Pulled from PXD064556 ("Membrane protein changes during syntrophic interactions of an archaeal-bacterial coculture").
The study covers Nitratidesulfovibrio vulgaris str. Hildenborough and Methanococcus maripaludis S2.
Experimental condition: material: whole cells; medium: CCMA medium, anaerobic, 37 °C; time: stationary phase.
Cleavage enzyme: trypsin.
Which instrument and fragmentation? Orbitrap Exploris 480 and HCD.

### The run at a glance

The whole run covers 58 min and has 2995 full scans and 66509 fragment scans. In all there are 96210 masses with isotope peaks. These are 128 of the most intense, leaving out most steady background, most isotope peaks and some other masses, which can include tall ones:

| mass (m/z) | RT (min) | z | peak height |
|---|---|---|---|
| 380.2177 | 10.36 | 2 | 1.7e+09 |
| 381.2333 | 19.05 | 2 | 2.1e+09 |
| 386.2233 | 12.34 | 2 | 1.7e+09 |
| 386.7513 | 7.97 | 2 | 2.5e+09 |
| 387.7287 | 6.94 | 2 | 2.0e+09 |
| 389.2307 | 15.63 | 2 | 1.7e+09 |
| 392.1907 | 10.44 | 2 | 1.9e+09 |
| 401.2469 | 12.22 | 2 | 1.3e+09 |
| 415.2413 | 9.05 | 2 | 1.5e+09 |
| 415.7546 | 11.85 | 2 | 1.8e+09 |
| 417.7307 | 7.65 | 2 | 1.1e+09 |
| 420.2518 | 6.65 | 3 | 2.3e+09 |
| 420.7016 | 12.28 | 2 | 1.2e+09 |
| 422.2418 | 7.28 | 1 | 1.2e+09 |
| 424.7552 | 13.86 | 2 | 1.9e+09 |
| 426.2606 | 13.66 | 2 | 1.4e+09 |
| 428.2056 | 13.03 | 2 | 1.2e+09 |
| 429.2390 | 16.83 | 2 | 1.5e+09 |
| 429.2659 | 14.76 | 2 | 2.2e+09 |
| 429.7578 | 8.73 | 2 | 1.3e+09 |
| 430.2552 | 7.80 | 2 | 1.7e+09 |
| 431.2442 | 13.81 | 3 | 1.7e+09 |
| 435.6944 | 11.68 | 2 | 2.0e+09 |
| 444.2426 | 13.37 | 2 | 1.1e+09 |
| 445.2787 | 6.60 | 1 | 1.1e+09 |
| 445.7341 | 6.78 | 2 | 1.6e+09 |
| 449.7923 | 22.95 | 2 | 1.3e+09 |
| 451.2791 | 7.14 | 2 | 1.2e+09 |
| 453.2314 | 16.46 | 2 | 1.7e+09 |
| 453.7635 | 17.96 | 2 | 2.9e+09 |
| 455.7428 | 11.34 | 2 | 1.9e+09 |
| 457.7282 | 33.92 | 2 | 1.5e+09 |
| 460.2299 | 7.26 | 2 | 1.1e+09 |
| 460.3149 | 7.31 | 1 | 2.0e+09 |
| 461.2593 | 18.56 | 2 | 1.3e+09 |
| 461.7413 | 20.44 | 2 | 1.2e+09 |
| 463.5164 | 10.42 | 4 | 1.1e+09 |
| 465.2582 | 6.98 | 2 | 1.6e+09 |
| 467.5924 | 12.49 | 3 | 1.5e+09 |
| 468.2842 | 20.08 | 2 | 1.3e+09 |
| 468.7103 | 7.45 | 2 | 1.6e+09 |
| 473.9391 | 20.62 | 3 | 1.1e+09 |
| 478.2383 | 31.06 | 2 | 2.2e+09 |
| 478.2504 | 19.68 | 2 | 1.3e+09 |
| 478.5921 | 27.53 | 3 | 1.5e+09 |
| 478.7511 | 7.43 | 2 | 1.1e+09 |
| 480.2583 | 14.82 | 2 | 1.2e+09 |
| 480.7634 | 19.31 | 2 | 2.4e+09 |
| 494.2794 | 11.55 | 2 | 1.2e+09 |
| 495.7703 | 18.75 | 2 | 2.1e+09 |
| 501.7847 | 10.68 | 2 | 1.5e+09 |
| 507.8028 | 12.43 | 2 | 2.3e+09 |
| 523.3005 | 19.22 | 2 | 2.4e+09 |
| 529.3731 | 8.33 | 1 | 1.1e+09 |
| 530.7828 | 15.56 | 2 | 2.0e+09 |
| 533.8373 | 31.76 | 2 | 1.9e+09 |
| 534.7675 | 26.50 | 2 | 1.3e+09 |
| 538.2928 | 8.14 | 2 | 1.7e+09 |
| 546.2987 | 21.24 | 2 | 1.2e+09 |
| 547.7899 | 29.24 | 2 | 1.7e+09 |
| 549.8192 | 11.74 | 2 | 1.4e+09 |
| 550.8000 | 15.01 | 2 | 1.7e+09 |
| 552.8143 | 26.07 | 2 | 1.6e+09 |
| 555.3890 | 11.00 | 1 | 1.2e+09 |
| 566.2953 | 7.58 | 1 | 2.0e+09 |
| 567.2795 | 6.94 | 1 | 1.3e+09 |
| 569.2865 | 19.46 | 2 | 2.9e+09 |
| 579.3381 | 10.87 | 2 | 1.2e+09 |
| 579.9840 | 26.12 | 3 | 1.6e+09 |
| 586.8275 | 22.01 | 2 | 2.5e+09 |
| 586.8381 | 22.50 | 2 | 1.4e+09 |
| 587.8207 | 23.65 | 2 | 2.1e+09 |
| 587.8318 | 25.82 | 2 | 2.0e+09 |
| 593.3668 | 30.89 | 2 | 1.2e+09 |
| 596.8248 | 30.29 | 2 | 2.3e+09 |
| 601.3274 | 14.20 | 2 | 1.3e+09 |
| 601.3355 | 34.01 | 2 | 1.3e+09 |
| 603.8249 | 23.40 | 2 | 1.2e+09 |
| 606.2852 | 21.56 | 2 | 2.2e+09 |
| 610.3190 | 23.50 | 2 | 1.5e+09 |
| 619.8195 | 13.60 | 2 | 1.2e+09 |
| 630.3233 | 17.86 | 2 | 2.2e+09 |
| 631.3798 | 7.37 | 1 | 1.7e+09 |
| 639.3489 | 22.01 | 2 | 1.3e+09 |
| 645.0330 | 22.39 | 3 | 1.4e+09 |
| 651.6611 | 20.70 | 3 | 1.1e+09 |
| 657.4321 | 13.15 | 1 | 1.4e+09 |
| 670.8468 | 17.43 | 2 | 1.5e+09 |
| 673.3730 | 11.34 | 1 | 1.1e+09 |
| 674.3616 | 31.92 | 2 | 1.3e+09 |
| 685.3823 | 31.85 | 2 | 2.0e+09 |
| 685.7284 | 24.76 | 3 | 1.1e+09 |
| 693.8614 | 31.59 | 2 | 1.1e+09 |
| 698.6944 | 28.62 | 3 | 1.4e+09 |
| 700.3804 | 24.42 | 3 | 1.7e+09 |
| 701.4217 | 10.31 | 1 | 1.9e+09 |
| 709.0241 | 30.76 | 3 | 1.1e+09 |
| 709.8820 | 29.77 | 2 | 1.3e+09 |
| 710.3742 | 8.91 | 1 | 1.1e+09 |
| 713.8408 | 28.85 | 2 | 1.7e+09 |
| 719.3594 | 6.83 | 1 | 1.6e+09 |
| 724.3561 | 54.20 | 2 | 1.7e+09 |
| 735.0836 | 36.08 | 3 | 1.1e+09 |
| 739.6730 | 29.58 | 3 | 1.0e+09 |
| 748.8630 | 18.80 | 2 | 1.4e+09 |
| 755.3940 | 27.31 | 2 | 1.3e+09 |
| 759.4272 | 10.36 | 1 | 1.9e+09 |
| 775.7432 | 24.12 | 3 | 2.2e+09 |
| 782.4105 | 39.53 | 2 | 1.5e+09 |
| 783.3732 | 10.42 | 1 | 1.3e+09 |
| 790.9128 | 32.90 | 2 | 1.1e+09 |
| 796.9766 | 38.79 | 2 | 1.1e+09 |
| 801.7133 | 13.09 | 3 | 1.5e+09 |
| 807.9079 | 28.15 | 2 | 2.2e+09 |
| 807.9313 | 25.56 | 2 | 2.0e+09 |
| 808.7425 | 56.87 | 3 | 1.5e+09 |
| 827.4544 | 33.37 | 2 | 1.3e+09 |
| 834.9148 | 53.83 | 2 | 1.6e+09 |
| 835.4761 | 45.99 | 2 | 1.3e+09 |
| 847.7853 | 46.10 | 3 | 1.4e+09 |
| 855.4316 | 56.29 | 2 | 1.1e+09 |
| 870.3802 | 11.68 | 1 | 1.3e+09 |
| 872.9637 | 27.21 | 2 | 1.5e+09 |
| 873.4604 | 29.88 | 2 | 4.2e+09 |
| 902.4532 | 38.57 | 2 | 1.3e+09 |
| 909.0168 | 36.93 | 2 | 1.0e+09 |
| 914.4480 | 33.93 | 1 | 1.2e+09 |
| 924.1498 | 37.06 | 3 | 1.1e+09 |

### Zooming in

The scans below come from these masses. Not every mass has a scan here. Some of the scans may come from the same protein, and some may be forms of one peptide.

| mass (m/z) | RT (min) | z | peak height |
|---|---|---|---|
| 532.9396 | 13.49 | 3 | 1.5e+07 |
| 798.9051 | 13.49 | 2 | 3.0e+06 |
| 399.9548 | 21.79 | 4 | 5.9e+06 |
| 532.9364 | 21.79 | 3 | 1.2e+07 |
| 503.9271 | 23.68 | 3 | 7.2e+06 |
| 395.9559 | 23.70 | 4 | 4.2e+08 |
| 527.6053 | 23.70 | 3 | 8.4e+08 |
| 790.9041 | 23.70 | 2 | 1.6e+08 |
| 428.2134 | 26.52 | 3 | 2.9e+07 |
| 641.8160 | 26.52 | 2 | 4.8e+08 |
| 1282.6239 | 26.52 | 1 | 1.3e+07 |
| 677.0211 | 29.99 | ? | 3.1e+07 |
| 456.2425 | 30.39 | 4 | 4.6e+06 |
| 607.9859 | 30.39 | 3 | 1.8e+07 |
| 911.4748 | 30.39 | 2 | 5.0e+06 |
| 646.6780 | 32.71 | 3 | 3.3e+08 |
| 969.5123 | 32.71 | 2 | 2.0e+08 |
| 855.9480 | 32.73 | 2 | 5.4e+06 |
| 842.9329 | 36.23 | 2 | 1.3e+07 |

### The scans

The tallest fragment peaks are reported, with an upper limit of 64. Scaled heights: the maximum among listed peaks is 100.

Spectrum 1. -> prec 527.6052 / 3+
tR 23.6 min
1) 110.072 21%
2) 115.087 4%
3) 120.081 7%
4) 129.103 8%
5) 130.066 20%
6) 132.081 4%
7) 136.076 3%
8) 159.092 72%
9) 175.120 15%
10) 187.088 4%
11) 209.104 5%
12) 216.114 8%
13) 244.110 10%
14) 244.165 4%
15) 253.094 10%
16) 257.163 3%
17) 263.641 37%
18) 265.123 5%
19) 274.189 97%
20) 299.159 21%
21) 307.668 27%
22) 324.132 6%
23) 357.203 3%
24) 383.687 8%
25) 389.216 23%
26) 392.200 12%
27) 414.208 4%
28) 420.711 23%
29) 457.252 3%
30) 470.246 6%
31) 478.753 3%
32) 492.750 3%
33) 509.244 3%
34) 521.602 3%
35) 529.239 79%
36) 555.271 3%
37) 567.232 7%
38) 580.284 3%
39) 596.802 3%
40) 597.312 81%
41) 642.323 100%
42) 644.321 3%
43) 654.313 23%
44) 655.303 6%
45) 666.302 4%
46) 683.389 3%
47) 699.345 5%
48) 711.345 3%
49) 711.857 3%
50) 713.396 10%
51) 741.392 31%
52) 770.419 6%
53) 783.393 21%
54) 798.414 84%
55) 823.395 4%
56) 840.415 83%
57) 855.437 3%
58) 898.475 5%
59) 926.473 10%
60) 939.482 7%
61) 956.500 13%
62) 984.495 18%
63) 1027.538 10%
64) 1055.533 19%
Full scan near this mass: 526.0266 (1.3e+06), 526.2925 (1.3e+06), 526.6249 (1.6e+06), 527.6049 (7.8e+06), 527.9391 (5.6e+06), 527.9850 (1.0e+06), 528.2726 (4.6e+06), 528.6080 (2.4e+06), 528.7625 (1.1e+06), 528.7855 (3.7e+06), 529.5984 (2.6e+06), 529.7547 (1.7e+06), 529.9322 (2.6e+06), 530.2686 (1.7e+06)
Assignments:
175.120: y1 +R
274.189: y2 +V
389.216: y3 +D
263.641: y4++ +H
597.312: y5 +A
299.159: y5++
783.393: y6 +W
392.200: y6++
840.415: y7 +G
420.711: y7++
939.482: y8 +V
470.246: y8++
414.208: b4
529.239: b5 +D
265.123: b5++
642.323: b6 +I
741.392: b7 +V
798.414: b8 +G
984.495: b9 +W
492.750: b9++
1055.533: b10 +A
596.802: b11++ +H
654.313: b12++ +D
257.163: y2-NH3
509.244: y4-NH3
580.284: y5-NH3
383.687: y6-NH3++
823.395: y7-NH3
115.087: a2
713.396: a7
770.419: a8
956.500: a9
1027.538: a10
521.602: parent-H2O+++
209.104: int AH
216.114: int GW-CO
244.110: int GW
253.094: int HD
324.132: int AHD
110.072: H immonium
159.092: W immonium
Likeliest peptide: AARDDIVGWAHDVR [99%]

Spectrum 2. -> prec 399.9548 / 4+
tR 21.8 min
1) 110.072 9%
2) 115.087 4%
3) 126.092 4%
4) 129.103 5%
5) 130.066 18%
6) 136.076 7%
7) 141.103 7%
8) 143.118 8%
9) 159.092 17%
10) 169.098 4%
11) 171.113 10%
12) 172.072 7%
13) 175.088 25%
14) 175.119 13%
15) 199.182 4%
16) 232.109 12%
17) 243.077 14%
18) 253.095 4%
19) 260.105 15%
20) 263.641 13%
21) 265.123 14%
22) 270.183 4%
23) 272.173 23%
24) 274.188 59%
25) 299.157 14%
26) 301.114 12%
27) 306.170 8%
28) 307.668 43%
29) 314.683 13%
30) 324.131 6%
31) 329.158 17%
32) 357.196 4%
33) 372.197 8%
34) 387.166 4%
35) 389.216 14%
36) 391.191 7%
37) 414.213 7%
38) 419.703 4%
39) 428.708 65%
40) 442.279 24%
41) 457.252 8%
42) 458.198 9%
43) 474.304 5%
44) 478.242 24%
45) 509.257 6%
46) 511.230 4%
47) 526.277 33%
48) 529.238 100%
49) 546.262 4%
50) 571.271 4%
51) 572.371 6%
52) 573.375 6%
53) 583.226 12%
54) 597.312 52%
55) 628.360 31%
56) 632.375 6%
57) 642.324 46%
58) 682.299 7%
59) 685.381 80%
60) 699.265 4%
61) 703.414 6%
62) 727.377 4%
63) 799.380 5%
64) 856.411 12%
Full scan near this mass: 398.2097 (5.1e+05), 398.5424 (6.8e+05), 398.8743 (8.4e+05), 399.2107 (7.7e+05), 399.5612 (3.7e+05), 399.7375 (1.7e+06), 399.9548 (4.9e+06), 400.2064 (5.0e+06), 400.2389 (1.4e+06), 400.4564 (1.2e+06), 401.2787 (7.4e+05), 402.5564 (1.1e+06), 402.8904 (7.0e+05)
Against scan 1, this peptide measures about 16.00 Da heavier. Shared peaks include scan 1's b5++, b6, y1, y2, y3, y4++, y5 and y5++. Moved by the same mass, divided by the ion's charge: that scan's y6 to 799.380, y7 to 856.411, y7++ to 428.708, y8++ to 478.242.
Assignments:
175.119: y1 +R
274.188: y2 +V
389.216: y3 +D
526.277: y4 +H
263.641: y4++
597.312: y5 +A
299.157: y5++
799.380: y6 +W[Oxidation]
856.411: y7 +G
428.708: y7++
478.242: y8++ +V
509.257: y13+++
414.213: b4
529.238: b5 +D
265.123: b5++
642.324: b6 +I
419.703: y7-H2O++
511.230: b5-H2O
115.087: a2
232.109: int GW[Oxidation]-CO
253.095: int HD
260.105: int GW[Oxidation]
270.183: int IVG
324.131: int AHD
387.166: int RDD
458.198: int ARDD
110.072: H immonium
159.092: W immonium
Likeliest peptide: AARDDIVGW[Oxidation]AHDVR [90%]

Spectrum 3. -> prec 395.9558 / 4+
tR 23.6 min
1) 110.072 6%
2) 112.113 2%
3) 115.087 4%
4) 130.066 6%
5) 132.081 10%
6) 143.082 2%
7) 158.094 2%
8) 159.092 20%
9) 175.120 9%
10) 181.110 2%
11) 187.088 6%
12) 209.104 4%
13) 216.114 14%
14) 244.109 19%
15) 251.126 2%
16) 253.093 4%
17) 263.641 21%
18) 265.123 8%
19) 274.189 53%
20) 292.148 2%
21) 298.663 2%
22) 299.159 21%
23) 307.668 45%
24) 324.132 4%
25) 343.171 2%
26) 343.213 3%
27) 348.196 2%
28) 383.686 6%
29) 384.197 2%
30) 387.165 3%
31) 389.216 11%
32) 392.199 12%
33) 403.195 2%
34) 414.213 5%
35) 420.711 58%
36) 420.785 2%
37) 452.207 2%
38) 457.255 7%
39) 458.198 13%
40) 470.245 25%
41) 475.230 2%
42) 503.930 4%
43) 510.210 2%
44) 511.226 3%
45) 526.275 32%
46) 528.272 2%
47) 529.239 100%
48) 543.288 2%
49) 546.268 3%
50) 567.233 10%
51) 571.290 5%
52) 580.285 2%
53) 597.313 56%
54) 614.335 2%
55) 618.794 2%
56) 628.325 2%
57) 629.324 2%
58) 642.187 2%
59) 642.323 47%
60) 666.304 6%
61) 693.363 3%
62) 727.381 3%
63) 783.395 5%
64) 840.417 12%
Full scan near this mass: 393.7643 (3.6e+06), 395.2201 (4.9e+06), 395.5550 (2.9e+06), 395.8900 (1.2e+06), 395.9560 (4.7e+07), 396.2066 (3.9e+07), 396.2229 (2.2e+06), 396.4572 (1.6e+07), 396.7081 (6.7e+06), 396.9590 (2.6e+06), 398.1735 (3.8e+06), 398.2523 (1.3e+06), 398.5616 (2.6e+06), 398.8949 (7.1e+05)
The same neutral mass as scan 1, in a different charge state and at about the same time. Shared peaks include scan 1's y4++, y5, y5++, y6, y6++, y7, y7++ and y8++.
Assignments:
175.120: y1 +R
274.189: y2 +V
389.216: y3 +D
526.275: y4 +H
263.641: y4++
597.313: y5 +A
299.159: y5++
783.395: y6 +W
392.199: y6++
840.417: y7 +G
420.711: y7++
470.245: y8++ +V
503.930: y13+++
143.082: b2 +AA
414.213: b4 +RD
529.239: b5 +D
265.123: b5++
642.323: b6 +I
528.272: b10++
158.094: y1-NH3
580.285: y5-NH3
383.686: y6-NH3++
511.226: b5-H2O
115.087: a2
181.110: int AH-CO
209.104: int AH
216.114: int GW-CO
244.109: int GW
253.093: int HD
324.132: int AHD
343.171: int ARD
387.165: int RDD
452.207: int GWAH
458.198: int ARDD
510.210: int WAHD
110.072: H immonium
159.092: W immonium
Likeliest peptide: AARDDIVGWAHDVR [99%]

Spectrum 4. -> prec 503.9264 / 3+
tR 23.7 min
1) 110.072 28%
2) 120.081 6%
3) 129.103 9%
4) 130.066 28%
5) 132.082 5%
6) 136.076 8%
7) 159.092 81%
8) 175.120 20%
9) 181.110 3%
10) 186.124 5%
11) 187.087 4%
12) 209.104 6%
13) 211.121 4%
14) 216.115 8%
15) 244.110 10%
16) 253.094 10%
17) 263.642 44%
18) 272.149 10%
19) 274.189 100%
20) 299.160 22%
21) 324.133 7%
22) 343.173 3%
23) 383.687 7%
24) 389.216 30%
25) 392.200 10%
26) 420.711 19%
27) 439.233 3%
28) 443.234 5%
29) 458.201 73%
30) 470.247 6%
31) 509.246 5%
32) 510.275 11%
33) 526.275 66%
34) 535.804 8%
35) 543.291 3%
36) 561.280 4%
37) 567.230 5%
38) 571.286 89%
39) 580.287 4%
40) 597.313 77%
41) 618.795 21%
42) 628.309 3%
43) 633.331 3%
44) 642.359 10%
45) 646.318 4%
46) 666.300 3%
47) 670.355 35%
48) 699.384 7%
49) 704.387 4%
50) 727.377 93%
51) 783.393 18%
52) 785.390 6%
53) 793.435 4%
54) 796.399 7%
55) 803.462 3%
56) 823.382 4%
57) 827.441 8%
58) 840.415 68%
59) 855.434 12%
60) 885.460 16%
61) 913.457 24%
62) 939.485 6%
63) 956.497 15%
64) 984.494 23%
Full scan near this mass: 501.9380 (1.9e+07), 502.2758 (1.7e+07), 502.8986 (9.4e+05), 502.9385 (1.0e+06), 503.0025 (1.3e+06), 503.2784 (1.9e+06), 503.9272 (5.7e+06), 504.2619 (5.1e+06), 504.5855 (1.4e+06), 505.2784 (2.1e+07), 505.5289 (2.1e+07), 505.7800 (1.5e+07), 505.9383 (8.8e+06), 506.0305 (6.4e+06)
Relative to scan 1, the neutral mass is about 71.04 Da lighter. The two peak together, so the shorter may have broken off the longer in the ion source. The peaks in common include that scan's y5, y5++, y6, y6++, y7, y7++, y8 and y8++. Shifted by that mass: that scan's b4 to 343.173 (b3 here), b5 to 458.201 (b4 here), b6 to 571.286 (b5 here), b7 to 670.355 (b6 here), b8 to 727.377 (b7 here).
Assignments:
175.120: y1 +R
274.189: y2 +V
389.216: y3 +D
526.275: y4 +H
263.642: y4++
597.313: y5 +A
299.160: y5++
783.393: y6 +W
392.200: y6++
840.415: y7 +G
420.711: y7++
939.485: y8 +V
470.247: y8++
343.173: b3 +ARD
458.201: b4 +D
571.286: b5 +I
670.355: b6 +V
727.377: b7 +G
913.457: b8 +W
984.494: b9 +A
561.280: b10++ +H
618.795: b11++ +D
509.246: y4-NH3
580.287: y5-NH3
383.687: y6-NH3++
823.382: y7-NH3
211.121: b2-NH3
543.291: a5
642.359: a6
699.384: a7
885.460: a8
956.497: a9
181.110: int AH-CO
209.104: int AH
216.115: int GW-CO
244.110: int GW
253.094: int HD
324.133: int AHD
110.072: H immonium
159.092: W immonium
Likeliest peptide: ARDDIVGWAHDVR [99%]

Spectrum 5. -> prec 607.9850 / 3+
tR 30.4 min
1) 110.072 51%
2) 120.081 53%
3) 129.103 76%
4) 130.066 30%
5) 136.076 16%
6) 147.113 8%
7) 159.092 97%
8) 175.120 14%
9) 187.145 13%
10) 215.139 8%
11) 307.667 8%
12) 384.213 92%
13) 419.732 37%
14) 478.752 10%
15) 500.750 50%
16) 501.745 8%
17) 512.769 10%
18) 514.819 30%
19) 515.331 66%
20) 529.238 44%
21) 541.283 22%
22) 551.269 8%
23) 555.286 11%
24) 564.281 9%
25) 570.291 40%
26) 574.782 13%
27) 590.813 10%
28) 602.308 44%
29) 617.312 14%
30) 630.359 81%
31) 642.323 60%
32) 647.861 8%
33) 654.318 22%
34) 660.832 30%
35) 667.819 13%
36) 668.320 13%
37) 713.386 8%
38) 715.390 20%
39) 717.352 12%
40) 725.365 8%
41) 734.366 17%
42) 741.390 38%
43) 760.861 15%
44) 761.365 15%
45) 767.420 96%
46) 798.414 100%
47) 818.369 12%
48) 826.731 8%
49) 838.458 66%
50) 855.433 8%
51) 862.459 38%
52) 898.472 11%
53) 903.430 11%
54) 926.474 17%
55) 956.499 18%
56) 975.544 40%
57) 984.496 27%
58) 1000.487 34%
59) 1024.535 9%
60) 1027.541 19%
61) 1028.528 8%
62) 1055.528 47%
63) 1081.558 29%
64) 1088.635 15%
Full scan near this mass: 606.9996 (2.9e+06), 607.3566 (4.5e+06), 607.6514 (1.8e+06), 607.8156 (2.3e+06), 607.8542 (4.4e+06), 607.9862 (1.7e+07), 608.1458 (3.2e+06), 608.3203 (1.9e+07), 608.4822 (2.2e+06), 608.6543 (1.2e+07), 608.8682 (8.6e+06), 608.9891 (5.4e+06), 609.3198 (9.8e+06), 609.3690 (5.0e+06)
Compared with scan 3, the neutral mass is about 241.14 Da heavier. Recurring here: that scan's b5 and b6. Shifted by that mass, divided by the ion's charge: scan 3's y2 to 515.331 (y5 here), y3 to 630.359 (y6 here), y4 to 767.420 (y7 here), y4++ to 384.213 (y7++ here), y5 to 838.458 (y8 here).
Assignments:
515.331: y5
630.359: y6 +D
767.420: y7 +H
384.213: y7++
838.458: y8 +A
419.732: y8++
1024.535: y9 +W
512.769: y9++
1081.558: y10 +G
541.283: y10++
590.813: y11++ +V
529.238: b5
642.323: b6 +I
741.390: b7 +V
798.414: b8 +G
984.496: b9 +W
1055.528: b10 +A
654.318: b12++ +HD
956.499: a9
1027.541: a10
602.308: parent-NH3+++
110.072: H immonium
159.092: W immonium
Likeliest peptide: AARDDIVGWAHDVRGAI [99%]
Likely interfering peptide: KLIFIGPSWR (2+), giving y1 175.120, y6 715.390, y7 862.459, y8 975.544, y9 1088.635

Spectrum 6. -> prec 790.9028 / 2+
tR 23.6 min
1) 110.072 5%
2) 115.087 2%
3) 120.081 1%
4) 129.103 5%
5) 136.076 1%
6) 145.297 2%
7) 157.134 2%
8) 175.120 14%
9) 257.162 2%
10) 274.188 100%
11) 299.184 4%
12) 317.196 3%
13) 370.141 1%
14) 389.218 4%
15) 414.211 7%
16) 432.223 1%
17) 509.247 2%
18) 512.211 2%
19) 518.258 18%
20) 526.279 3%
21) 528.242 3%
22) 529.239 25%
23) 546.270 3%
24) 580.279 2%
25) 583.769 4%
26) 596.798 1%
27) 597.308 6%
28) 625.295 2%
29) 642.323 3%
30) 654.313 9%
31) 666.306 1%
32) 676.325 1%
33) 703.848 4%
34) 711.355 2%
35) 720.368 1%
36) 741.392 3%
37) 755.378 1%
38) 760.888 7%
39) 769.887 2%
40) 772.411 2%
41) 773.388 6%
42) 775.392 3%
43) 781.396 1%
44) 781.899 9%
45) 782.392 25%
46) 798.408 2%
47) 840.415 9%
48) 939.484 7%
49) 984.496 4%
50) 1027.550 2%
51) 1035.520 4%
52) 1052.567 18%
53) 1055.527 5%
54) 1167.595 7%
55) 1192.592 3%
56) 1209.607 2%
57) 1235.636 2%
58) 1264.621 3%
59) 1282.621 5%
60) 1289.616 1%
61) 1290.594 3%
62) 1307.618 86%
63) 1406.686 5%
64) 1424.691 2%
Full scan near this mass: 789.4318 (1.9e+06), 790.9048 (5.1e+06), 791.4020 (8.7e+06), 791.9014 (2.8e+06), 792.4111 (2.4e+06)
The same neutral mass as scan 1, in a different charge state and at about the same time. Recurring here: that scan's b11++, b12++, y1, y2, y3, y5, y7 and y8.
Assignments:
175.120: y1 +R
274.188: y2 +V
389.218: y3 +D
526.279: y4 +H
597.308: y5 +A
840.415: y7 +GW
939.484: y8 +V
1052.567: y9 +I
1167.595: y10 +D
1282.621: y11 +D
755.378: y13++ +AR
299.184: b3 +AAR
414.211: b4 +D
529.239: b5 +D
642.323: b6 +I
741.392: b7 +V
798.408: b8 +G
984.496: b9 +W
1055.527: b10 +A
1192.592: b11 +H
596.798: b11++
1307.618: b12 +D
654.313: b12++
1406.686: b13 +V
703.848: b13++
257.162: y2-NH3
509.247: y4-NH3
1264.621: y11-H2O
711.355: y12-NH3++
512.211: b5-NH3
625.295: b6-NH3
1289.616: b12-H2O
1290.594: b12-NH3
115.087: a2
781.899: parent-H2O++
782.392: parent-NH3++
110.072: H immonium
Likeliest peptide: AARDDIVGWAHDVR [99%]

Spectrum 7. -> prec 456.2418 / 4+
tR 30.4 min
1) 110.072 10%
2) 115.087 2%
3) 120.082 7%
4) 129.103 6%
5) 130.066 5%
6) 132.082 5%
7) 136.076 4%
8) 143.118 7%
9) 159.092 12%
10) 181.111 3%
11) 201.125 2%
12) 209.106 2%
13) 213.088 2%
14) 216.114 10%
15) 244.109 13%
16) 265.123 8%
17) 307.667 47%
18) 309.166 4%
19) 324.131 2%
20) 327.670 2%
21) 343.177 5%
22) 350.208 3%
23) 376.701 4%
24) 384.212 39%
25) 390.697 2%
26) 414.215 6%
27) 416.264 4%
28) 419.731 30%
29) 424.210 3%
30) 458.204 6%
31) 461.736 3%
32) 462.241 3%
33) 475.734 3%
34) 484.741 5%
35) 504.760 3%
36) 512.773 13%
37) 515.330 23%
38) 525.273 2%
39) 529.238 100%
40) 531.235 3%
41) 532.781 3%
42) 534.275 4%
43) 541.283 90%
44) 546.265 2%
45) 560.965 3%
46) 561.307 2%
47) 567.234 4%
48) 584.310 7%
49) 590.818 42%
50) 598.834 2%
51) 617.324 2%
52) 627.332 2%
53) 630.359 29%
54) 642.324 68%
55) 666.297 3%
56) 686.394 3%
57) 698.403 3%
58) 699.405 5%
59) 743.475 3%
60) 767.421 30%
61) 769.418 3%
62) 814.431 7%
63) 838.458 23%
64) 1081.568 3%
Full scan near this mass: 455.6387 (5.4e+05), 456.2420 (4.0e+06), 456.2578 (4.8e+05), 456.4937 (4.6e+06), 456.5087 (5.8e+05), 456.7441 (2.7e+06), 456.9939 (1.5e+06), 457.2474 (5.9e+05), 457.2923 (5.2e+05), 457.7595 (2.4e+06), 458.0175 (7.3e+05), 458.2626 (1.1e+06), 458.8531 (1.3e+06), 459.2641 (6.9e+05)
Same neutral mass as scan 5, at another charge and at about the same time. Recurring here: scan 5's y7, y7++, y8, y8++, y9++, y10, y10++ and y11++.
Assignments:
416.264: y4
515.330: y5 +V
630.359: y6 +D
767.421: y7 +H
384.212: y7++
838.458: y8 +A
419.731: y8++
512.773: y9++ +W
1081.568: y10 +G
541.283: y10++
590.818: y11++ +V
584.310: y16+++
414.215: b4
529.238: b5 +D
265.123: b5++
642.324: b6 +I
115.087: a2
181.111: int AH-CO
209.106: int AH
216.114: int GW-CO
244.109: int GW
324.131: int AHD
343.177: int ARD
458.204: int ARDD
110.072: H immonium
159.092: W immonium
Likeliest peptide: AARDDIVGWAHDVRGAI [99%]

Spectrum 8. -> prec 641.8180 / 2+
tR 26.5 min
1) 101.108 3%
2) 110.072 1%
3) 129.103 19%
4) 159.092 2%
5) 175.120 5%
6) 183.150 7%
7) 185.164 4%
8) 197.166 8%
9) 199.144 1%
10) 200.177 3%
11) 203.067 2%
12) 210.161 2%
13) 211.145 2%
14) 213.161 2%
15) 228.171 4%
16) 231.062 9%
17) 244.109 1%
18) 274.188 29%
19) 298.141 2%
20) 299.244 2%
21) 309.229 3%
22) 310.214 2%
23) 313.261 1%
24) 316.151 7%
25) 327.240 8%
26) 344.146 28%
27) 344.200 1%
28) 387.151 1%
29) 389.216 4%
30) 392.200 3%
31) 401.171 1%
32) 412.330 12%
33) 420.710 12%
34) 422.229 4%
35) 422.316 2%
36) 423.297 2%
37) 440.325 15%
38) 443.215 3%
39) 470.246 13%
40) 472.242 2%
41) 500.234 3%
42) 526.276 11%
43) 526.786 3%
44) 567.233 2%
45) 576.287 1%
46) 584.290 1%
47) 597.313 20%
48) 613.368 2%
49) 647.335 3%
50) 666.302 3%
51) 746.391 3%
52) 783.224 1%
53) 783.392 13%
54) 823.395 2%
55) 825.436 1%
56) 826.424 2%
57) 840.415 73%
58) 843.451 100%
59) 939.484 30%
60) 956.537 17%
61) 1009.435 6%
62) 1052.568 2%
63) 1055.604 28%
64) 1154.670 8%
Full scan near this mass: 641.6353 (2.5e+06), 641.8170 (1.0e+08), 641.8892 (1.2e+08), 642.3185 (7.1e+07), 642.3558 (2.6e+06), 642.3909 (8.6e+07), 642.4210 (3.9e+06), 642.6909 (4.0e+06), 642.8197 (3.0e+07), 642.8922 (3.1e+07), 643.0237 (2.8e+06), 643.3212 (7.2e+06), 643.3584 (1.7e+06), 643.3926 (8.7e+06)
Relative to scan 4, this peptide measures about 227.14 Da lighter. The peaks in common include that scan's y4, y5, y6, y6++, y7, y7++, y8 and y8++. Moved by the same mass: that scan's b4 to 231.062 (b2 here), b5 to 344.146 (b3 here), b6 to 443.215 (b4 here), b7 to 500.234 (b5 here).
Assignments:
175.120: y1 +R
274.188: y2 +V
389.216: y3 +D
526.276: y4 +H
597.313: y5 +A
783.392: y6 +W
392.200: y6++
840.415: y7 +G
420.710: y7++
939.484: y8 +V
470.246: y8++
1052.568: y9 +I
526.786: y9++
231.062: b2 +DD
344.146: b3 +I
443.215: b4 +V
500.234: b5 +G
1009.435: b9
823.395: y7-NH3
203.067: a2
316.151: a3
472.242: a5
185.164: int IV-CO
213.161: int IV
244.109: int GW
110.072: H immonium
159.092: W immonium
Likeliest peptide: DDIVGWAHDVR [99%]
Likely interfering peptide: KVVIPVAGWGTR (2+), giving b2 228.171, b3 327.240, b4 440.325, y5 576.287, y8 843.451, y9 956.537, y10 1055.604, y11 1154.670

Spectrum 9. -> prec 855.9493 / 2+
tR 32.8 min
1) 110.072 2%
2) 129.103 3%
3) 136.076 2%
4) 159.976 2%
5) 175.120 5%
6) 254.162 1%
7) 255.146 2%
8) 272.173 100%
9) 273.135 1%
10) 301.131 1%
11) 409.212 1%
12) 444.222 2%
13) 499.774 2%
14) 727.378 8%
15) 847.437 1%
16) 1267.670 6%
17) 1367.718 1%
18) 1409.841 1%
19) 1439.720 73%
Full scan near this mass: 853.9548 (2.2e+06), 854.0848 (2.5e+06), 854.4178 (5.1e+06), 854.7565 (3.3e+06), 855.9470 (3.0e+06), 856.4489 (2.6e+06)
Assignments:
175.120: y1 +R
272.173: y2 +P
444.222: y4 +GD
499.774: y9++
1267.670: b12
1439.720: b14 +GD
254.162: y2-H2O
255.146: y2-NH3
847.437: parent-NH3++
Likeliest peptide: GAEIVQDGLRIDGDPR [90%]

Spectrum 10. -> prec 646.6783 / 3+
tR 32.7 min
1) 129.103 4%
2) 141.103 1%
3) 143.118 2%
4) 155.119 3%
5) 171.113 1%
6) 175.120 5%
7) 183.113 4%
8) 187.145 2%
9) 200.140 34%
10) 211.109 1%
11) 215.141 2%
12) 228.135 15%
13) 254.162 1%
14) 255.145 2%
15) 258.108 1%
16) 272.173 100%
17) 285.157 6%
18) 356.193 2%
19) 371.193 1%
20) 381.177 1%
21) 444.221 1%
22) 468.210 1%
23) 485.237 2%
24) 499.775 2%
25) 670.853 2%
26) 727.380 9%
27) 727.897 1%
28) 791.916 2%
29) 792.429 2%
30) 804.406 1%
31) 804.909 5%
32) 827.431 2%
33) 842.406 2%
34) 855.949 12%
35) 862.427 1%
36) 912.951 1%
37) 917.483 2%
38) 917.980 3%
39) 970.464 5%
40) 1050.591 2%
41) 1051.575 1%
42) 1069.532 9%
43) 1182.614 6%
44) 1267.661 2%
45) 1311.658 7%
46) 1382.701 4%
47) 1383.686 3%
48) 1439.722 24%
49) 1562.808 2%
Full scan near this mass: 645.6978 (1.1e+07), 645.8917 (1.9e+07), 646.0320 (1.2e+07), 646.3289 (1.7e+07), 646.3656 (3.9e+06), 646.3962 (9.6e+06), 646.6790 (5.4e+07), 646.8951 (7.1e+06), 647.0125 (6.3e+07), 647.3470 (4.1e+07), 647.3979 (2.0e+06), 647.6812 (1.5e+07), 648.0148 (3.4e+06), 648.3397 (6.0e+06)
Against scan 9, the neutral mass is about 227.13 Da heavier. The two peak together, so the shorter may have broken off the longer in the ion source. Recurring here: scan 9's y1, y2, y4 and y9++.
Assignments:
175.120: y1 +R
272.173: y2 +P
444.221: y4 +GD
499.775: y9++
670.853: y12++ +VQD
791.916: y14++ +EI
827.431: y15++ +A
855.949: y16++ +G
228.135: b2 +NL
285.157: b3 +G
356.193: b4 +A
485.237: b5 +E
254.162: y2-H2O
255.145: y2-NH3
211.109: b2-NH3
468.210: b5-NH3
200.140: a2
143.118: int LG-CO
171.113: int LG
258.108: int GAE
371.193: int LGAE
Likeliest peptide: NLGAEIVQDGLRIDGDPR [99%]

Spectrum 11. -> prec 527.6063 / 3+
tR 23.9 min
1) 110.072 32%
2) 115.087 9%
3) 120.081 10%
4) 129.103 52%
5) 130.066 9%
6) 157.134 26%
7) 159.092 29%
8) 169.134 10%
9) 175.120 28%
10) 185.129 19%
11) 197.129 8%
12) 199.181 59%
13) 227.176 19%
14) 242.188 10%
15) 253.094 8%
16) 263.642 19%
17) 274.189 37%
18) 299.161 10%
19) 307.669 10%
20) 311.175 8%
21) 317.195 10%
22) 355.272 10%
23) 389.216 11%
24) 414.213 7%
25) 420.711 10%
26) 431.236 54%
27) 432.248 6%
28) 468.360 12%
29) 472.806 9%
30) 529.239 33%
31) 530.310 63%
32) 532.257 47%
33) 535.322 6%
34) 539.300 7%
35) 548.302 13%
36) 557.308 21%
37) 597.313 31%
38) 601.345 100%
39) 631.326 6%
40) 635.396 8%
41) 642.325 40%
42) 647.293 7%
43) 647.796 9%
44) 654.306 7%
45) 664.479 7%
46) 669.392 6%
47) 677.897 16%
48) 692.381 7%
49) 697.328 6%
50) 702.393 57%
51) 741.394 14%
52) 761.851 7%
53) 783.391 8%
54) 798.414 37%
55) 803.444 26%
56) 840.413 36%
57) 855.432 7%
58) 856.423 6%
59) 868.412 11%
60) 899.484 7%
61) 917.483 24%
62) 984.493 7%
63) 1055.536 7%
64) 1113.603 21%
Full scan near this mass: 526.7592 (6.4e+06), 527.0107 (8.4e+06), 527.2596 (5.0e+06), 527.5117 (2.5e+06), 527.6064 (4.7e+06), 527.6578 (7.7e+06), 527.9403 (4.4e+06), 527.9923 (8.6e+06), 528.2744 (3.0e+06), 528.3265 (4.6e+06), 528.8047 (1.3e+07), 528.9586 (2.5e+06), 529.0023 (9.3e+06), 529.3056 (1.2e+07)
Same neutral mass as scan 3, at another charge and at about the same time. The peaks in common include scan 3's y2, y3, y4++, y5, y5++, y6, y7 and y7++.
Assignments:
175.120: y1 +R
274.189: y2 +V
389.216: y3 +D
263.642: y4++ +H
597.313: y5 +A
299.161: y5++
783.391: y6 +W
840.413: y7 +G
420.711: y7++
414.213: b4
529.239: b5 +D
642.325: b6 +I
741.394: b7 +V
798.414: b8 +G
984.493: b9 +W
1055.536: b10 +A
654.306: b12++ +HD
115.087: a2
110.072: H immonium
159.092: W immonium
Likeliest peptide: AARDDIVGWAHDVR [99%]
Likely interfering peptide: IIKLPVNTTAVNAAR (3+), giving b2 227.176, y3 317.195, b3 355.272, y4 431.236, b4 468.360, y5 530.310, y6 601.345, b6 664.479, y7 702.393, y8 803.444, y9 917.483, y11 1113.603

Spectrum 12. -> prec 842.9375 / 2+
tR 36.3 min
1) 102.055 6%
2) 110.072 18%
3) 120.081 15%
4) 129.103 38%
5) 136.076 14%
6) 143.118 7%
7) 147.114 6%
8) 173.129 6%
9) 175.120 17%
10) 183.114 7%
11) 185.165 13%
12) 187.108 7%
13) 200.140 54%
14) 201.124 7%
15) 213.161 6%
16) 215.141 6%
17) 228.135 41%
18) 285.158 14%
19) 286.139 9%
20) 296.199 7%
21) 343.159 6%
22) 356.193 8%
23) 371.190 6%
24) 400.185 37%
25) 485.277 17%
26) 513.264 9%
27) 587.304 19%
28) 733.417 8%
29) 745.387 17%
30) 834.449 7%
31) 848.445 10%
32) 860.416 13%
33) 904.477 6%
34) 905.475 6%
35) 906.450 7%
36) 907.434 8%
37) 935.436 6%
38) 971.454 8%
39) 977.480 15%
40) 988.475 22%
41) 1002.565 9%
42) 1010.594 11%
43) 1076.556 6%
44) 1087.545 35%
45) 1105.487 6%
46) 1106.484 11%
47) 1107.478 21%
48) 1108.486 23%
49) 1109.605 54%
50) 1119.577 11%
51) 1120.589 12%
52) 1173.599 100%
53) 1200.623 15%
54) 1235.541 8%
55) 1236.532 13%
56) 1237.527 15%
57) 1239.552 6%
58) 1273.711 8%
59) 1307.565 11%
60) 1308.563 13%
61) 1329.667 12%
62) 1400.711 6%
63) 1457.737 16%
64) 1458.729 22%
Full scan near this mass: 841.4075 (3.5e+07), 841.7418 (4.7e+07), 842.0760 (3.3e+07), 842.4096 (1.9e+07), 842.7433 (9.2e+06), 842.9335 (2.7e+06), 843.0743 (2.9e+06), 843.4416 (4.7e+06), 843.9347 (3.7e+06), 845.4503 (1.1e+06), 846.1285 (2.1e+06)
Compared with scan 10, this peptide measures about 253.15 Da lighter. Recurring here: that scan's b2, b3 and b4.
Assignments:
745.387: y7
860.416: y8 +D
988.475: y9 +Q
1087.545: y10 +V
1200.623: y11 +I
1329.667: y12 +E
1400.711: y13 +A
1457.737: y14 +G
228.135: b2 +NL
285.158: b3 +G
356.193: b4 +A
971.454: y9-NH3
200.140: a2
286.139: int DGL
400.185: int VQDG
102.055: E immonium
1458.729: y14 isotope
Likeliest peptide: NLGAEIVQDGLRIDGD [99%]

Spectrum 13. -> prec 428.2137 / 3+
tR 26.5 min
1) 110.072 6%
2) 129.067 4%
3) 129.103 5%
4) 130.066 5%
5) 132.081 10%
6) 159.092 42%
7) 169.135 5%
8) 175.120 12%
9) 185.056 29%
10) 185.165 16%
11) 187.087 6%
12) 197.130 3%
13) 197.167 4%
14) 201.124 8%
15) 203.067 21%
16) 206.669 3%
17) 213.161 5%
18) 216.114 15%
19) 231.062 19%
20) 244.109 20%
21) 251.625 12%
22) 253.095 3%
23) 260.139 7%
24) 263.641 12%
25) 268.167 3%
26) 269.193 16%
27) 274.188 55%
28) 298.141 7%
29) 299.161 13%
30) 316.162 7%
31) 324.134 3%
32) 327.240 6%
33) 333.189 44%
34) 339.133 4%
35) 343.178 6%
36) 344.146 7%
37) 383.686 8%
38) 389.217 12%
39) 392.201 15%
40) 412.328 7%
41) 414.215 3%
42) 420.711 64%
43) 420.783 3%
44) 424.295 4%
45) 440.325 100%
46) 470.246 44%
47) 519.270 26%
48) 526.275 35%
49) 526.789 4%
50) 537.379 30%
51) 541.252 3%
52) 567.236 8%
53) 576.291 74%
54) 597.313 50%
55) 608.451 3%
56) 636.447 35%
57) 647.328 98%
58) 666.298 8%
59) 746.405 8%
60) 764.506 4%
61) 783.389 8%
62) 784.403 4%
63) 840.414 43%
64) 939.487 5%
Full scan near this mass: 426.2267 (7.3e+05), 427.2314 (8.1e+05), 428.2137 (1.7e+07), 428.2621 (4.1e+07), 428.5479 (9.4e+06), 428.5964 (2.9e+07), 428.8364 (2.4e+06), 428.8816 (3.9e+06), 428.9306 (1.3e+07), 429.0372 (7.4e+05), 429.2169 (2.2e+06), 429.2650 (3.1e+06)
Same neutral mass as scan 8, in a different charge state and at about the same time. Recurring here: that scan's y5, y6, y6++, y7, y7++, y8, y8++ and y9++.
Assignments:
175.120: y1 +R
274.188: y2 +V
389.217: y3 +D
526.275: y4 +H
263.641: y4++
597.313: y5 +A
299.161: y5++
783.389: y6 +W
392.201: y6++
840.414: y7 +G
420.711: y7++
939.487: y8 +V
470.246: y8++
526.789: y9++ +I
231.062: b2 +DD
344.146: b3 +I
383.686: y6-NH3++
203.067: a2
185.165: int IV-CO
213.161: int IV
216.114: int GW-CO
244.109: int GW
253.095: int HD
324.134: int AHD
343.178: int VGW
414.215: int VGWA
110.072: H immonium
159.092: W immonium
Likeliest peptide: DDIVGWAHDVR [99%]
Likely interfering peptide: KVVIPVAGWGTR (3+), giving b3 327.240, y3 333.189, b4 440.325, y4 519.270, b5 537.379, y5 576.291, b6 636.447, y6 647.328, b8 764.506

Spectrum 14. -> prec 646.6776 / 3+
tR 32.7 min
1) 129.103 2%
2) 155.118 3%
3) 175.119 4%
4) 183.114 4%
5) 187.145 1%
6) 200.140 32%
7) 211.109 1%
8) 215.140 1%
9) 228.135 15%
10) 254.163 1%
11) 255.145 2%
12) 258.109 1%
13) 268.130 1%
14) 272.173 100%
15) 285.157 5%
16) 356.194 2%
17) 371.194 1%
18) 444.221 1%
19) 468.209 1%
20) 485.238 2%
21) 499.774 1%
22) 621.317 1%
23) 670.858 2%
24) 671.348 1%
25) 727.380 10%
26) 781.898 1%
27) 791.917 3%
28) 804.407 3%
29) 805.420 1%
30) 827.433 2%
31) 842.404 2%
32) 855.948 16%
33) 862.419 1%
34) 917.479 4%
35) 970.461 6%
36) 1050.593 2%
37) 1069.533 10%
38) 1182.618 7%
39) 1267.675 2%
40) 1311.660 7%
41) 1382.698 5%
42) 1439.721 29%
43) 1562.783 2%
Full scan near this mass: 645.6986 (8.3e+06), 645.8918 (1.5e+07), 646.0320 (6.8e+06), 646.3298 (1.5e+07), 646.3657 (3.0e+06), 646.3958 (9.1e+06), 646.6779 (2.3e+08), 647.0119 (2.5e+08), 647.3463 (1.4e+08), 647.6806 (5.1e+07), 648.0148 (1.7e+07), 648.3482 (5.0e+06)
Same precursor as scan 10 and at about the same time. The peaks in common include scan 10's y1, y2, y4, y9++, y12++, y14++, y15++ and y16++.
Assignments:
175.119: y1 +R
272.173: y2 +P
444.221: y4 +GD
499.774: y9++
621.317: y11++ +QD
670.858: y12++ +V
791.917: y14++ +EI
827.433: y15++ +A
855.948: y16++ +G
228.135: b2 +NL
285.157: b3 +G
356.194: b4 +A
485.238: b5 +E
254.163: y2-H2O
255.145: y2-NH3
211.109: b2-NH3
268.130: b3-NH3
468.209: b5-NH3
200.140: a2
258.109: int GAE
371.194: int LGAE
Likeliest peptide: NLGAEIVQDGLRIDGDPR [99%]

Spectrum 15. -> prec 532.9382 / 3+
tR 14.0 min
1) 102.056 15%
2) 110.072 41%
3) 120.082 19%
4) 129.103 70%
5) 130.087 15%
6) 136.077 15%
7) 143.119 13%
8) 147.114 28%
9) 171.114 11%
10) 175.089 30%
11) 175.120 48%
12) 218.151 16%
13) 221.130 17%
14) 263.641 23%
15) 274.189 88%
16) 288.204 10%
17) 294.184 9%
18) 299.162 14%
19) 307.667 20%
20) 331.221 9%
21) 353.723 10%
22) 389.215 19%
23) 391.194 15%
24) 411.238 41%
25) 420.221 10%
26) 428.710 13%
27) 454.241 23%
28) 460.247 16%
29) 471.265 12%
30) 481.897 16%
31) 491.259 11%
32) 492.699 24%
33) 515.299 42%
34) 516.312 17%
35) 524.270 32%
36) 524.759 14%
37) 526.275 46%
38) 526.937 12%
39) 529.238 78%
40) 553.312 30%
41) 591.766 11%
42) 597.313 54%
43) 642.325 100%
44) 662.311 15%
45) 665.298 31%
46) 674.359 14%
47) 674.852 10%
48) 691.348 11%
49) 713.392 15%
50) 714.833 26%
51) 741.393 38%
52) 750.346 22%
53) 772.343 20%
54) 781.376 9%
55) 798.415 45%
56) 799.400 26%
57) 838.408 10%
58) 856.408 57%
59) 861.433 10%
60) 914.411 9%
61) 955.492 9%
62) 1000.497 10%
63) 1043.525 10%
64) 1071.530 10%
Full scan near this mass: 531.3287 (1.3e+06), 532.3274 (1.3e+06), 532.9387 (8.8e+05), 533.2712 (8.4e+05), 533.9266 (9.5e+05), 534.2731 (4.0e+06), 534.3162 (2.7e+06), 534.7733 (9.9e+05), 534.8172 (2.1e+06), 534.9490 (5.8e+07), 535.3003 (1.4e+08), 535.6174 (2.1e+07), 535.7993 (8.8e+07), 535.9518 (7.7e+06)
The same neutral mass as scan 2, in a different charge state, but 8 min earlier. Shared peaks include scan 2's y2, y3, y4, y4++, y5, y5++, y7 and y7++.
Assignments:
175.120: y1 +R
274.189: y2 +V
389.215: y3 +D
526.275: y4 +H
263.641: y4++
597.313: y5 +A
299.162: y5++
799.400: y6 +W[Oxidation]
856.408: y7 +G
428.710: y7++
955.492: y8 +V
529.238: b5
642.325: b6 +I
741.393: b7 +V
798.415: b8 +G
1000.497: b9 +W[Oxidation]
1071.530: b10 +A
662.311: b12++ +HD
838.408: y7-H2O
391.194: b8-NH3++
526.937: parent-H2O+++
110.072: H immonium
Likeliest peptide: AARDDIVGW[Oxidation]AHDVR [90%]

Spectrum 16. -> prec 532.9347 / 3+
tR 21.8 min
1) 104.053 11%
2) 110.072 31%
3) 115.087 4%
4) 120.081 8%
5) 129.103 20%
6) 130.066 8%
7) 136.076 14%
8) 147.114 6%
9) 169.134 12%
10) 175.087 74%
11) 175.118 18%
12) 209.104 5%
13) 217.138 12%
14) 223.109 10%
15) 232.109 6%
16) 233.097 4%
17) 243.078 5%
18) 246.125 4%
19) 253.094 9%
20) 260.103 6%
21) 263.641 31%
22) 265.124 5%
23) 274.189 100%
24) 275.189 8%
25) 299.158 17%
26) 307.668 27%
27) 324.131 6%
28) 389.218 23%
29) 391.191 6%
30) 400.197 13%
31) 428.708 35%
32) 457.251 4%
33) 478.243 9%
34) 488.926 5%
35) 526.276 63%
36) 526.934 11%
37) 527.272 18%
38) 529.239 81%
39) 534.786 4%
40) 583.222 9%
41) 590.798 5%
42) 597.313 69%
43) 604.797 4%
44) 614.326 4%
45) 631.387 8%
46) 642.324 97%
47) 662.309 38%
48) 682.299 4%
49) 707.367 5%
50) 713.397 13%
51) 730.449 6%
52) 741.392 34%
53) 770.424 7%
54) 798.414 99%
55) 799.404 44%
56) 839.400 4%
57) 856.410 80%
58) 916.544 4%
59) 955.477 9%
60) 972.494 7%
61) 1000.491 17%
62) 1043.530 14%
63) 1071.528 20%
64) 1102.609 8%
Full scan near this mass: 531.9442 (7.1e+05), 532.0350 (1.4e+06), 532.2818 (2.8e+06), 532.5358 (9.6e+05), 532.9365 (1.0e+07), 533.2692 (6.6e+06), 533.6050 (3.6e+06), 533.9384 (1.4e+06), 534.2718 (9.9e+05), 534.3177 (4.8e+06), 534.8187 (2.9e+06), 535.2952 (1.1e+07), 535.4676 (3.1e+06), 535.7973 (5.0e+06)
The same neutral mass as scan 2, in a different charge state and at about the same time. Recurring here: that scan's y3, y4, y4++, y5, y5++, y7, y7++ and y8++.
Assignments:
175.118: y1 +R
274.189: y2 +V
389.218: y3 +D
526.276: y4 +H
263.641: y4++
597.313: y5 +A
299.158: y5++
400.197: y6++ +W[Oxidation]
856.410: y7 +G
428.708: y7++
955.477: y8 +V
478.243: y8++
534.786: y9++ +I
529.239: b5
265.124: b5++
642.324: b6 +I
741.392: b7 +V
798.414: b8 +G
1000.491: b9 +W[Oxidation]
1071.528: b10 +A
604.797: b11++ +H
662.309: b12++ +D
115.087: a2
614.326: a6
713.397: a7
770.424: a8
972.494: a9
1043.530: a10
526.934: parent-H2O+++
209.104: int AH
232.109: int GW[Oxidation]-CO
253.094: int HD
260.103: int GW[Oxidation]
324.131: int AHD
110.072: H immonium
527.272: parent-H2O+++ isotope
Likeliest peptide: AARDDIVGW[Oxidation]AHDVR [90%]

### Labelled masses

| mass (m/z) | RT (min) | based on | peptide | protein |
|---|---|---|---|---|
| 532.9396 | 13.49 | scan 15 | AARDDIVGW[Oxidation]AHDVR | DVU_2680 |
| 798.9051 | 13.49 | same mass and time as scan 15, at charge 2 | AARDDIVGW[Oxidation]AHDVR | DVU_2680 |
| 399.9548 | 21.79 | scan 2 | AARDDIVGW[Oxidation]AHDVR | DVU_2680 |
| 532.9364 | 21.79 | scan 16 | AARDDIVGW[Oxidation]AHDVR | DVU_2680 |
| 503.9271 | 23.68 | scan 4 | ARDDIVGWAHDVR | DVU_2680 |
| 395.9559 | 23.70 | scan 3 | AARDDIVGWAHDVR | DVU_2680 |
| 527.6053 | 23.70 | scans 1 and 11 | AARDDIVGWAHDVR | DVU_2680 |
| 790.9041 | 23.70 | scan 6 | AARDDIVGWAHDVR | DVU_2680 |
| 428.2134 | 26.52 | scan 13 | DDIVGWAHDVR | DVU_2680 |
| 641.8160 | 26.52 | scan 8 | DDIVGWAHDVR | DVU_2680 |
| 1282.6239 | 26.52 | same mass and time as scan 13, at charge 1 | DDIVGWAHDVR | DVU_2680 |
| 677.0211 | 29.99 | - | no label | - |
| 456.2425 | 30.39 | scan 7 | AARDDIVGWAHDVRGAI | DVU_2680 |
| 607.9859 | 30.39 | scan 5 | AARDDIVGWAHDVRGAI | DVU_2680 |
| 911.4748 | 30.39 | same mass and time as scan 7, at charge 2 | AARDDIVGWAHDVRGAI | DVU_2680 |
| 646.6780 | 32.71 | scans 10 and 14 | NLGAEIVQDGLRIDGDPR | DVU_2680 |
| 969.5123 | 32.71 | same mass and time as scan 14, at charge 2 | NLGAEIVQDGLRIDGDPR | DVU_2680 |
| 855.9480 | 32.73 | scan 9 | GAEIVQDGLRIDGDPR | DVU_2680 |
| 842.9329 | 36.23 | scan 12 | NLGAEIVQDGLRIDGD | DVU_2680 |

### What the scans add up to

- Scans 1, 2, 3, 4, 5, 6, 7, 8, 9, 10, 11, 12, 13, 14, 15 and 16: 7 peptides of Flavodoxin (DVU_2680, P00323, Nitratidesulfovibrio vulgaris). These scans cover residues 114-148 of its 148 residues.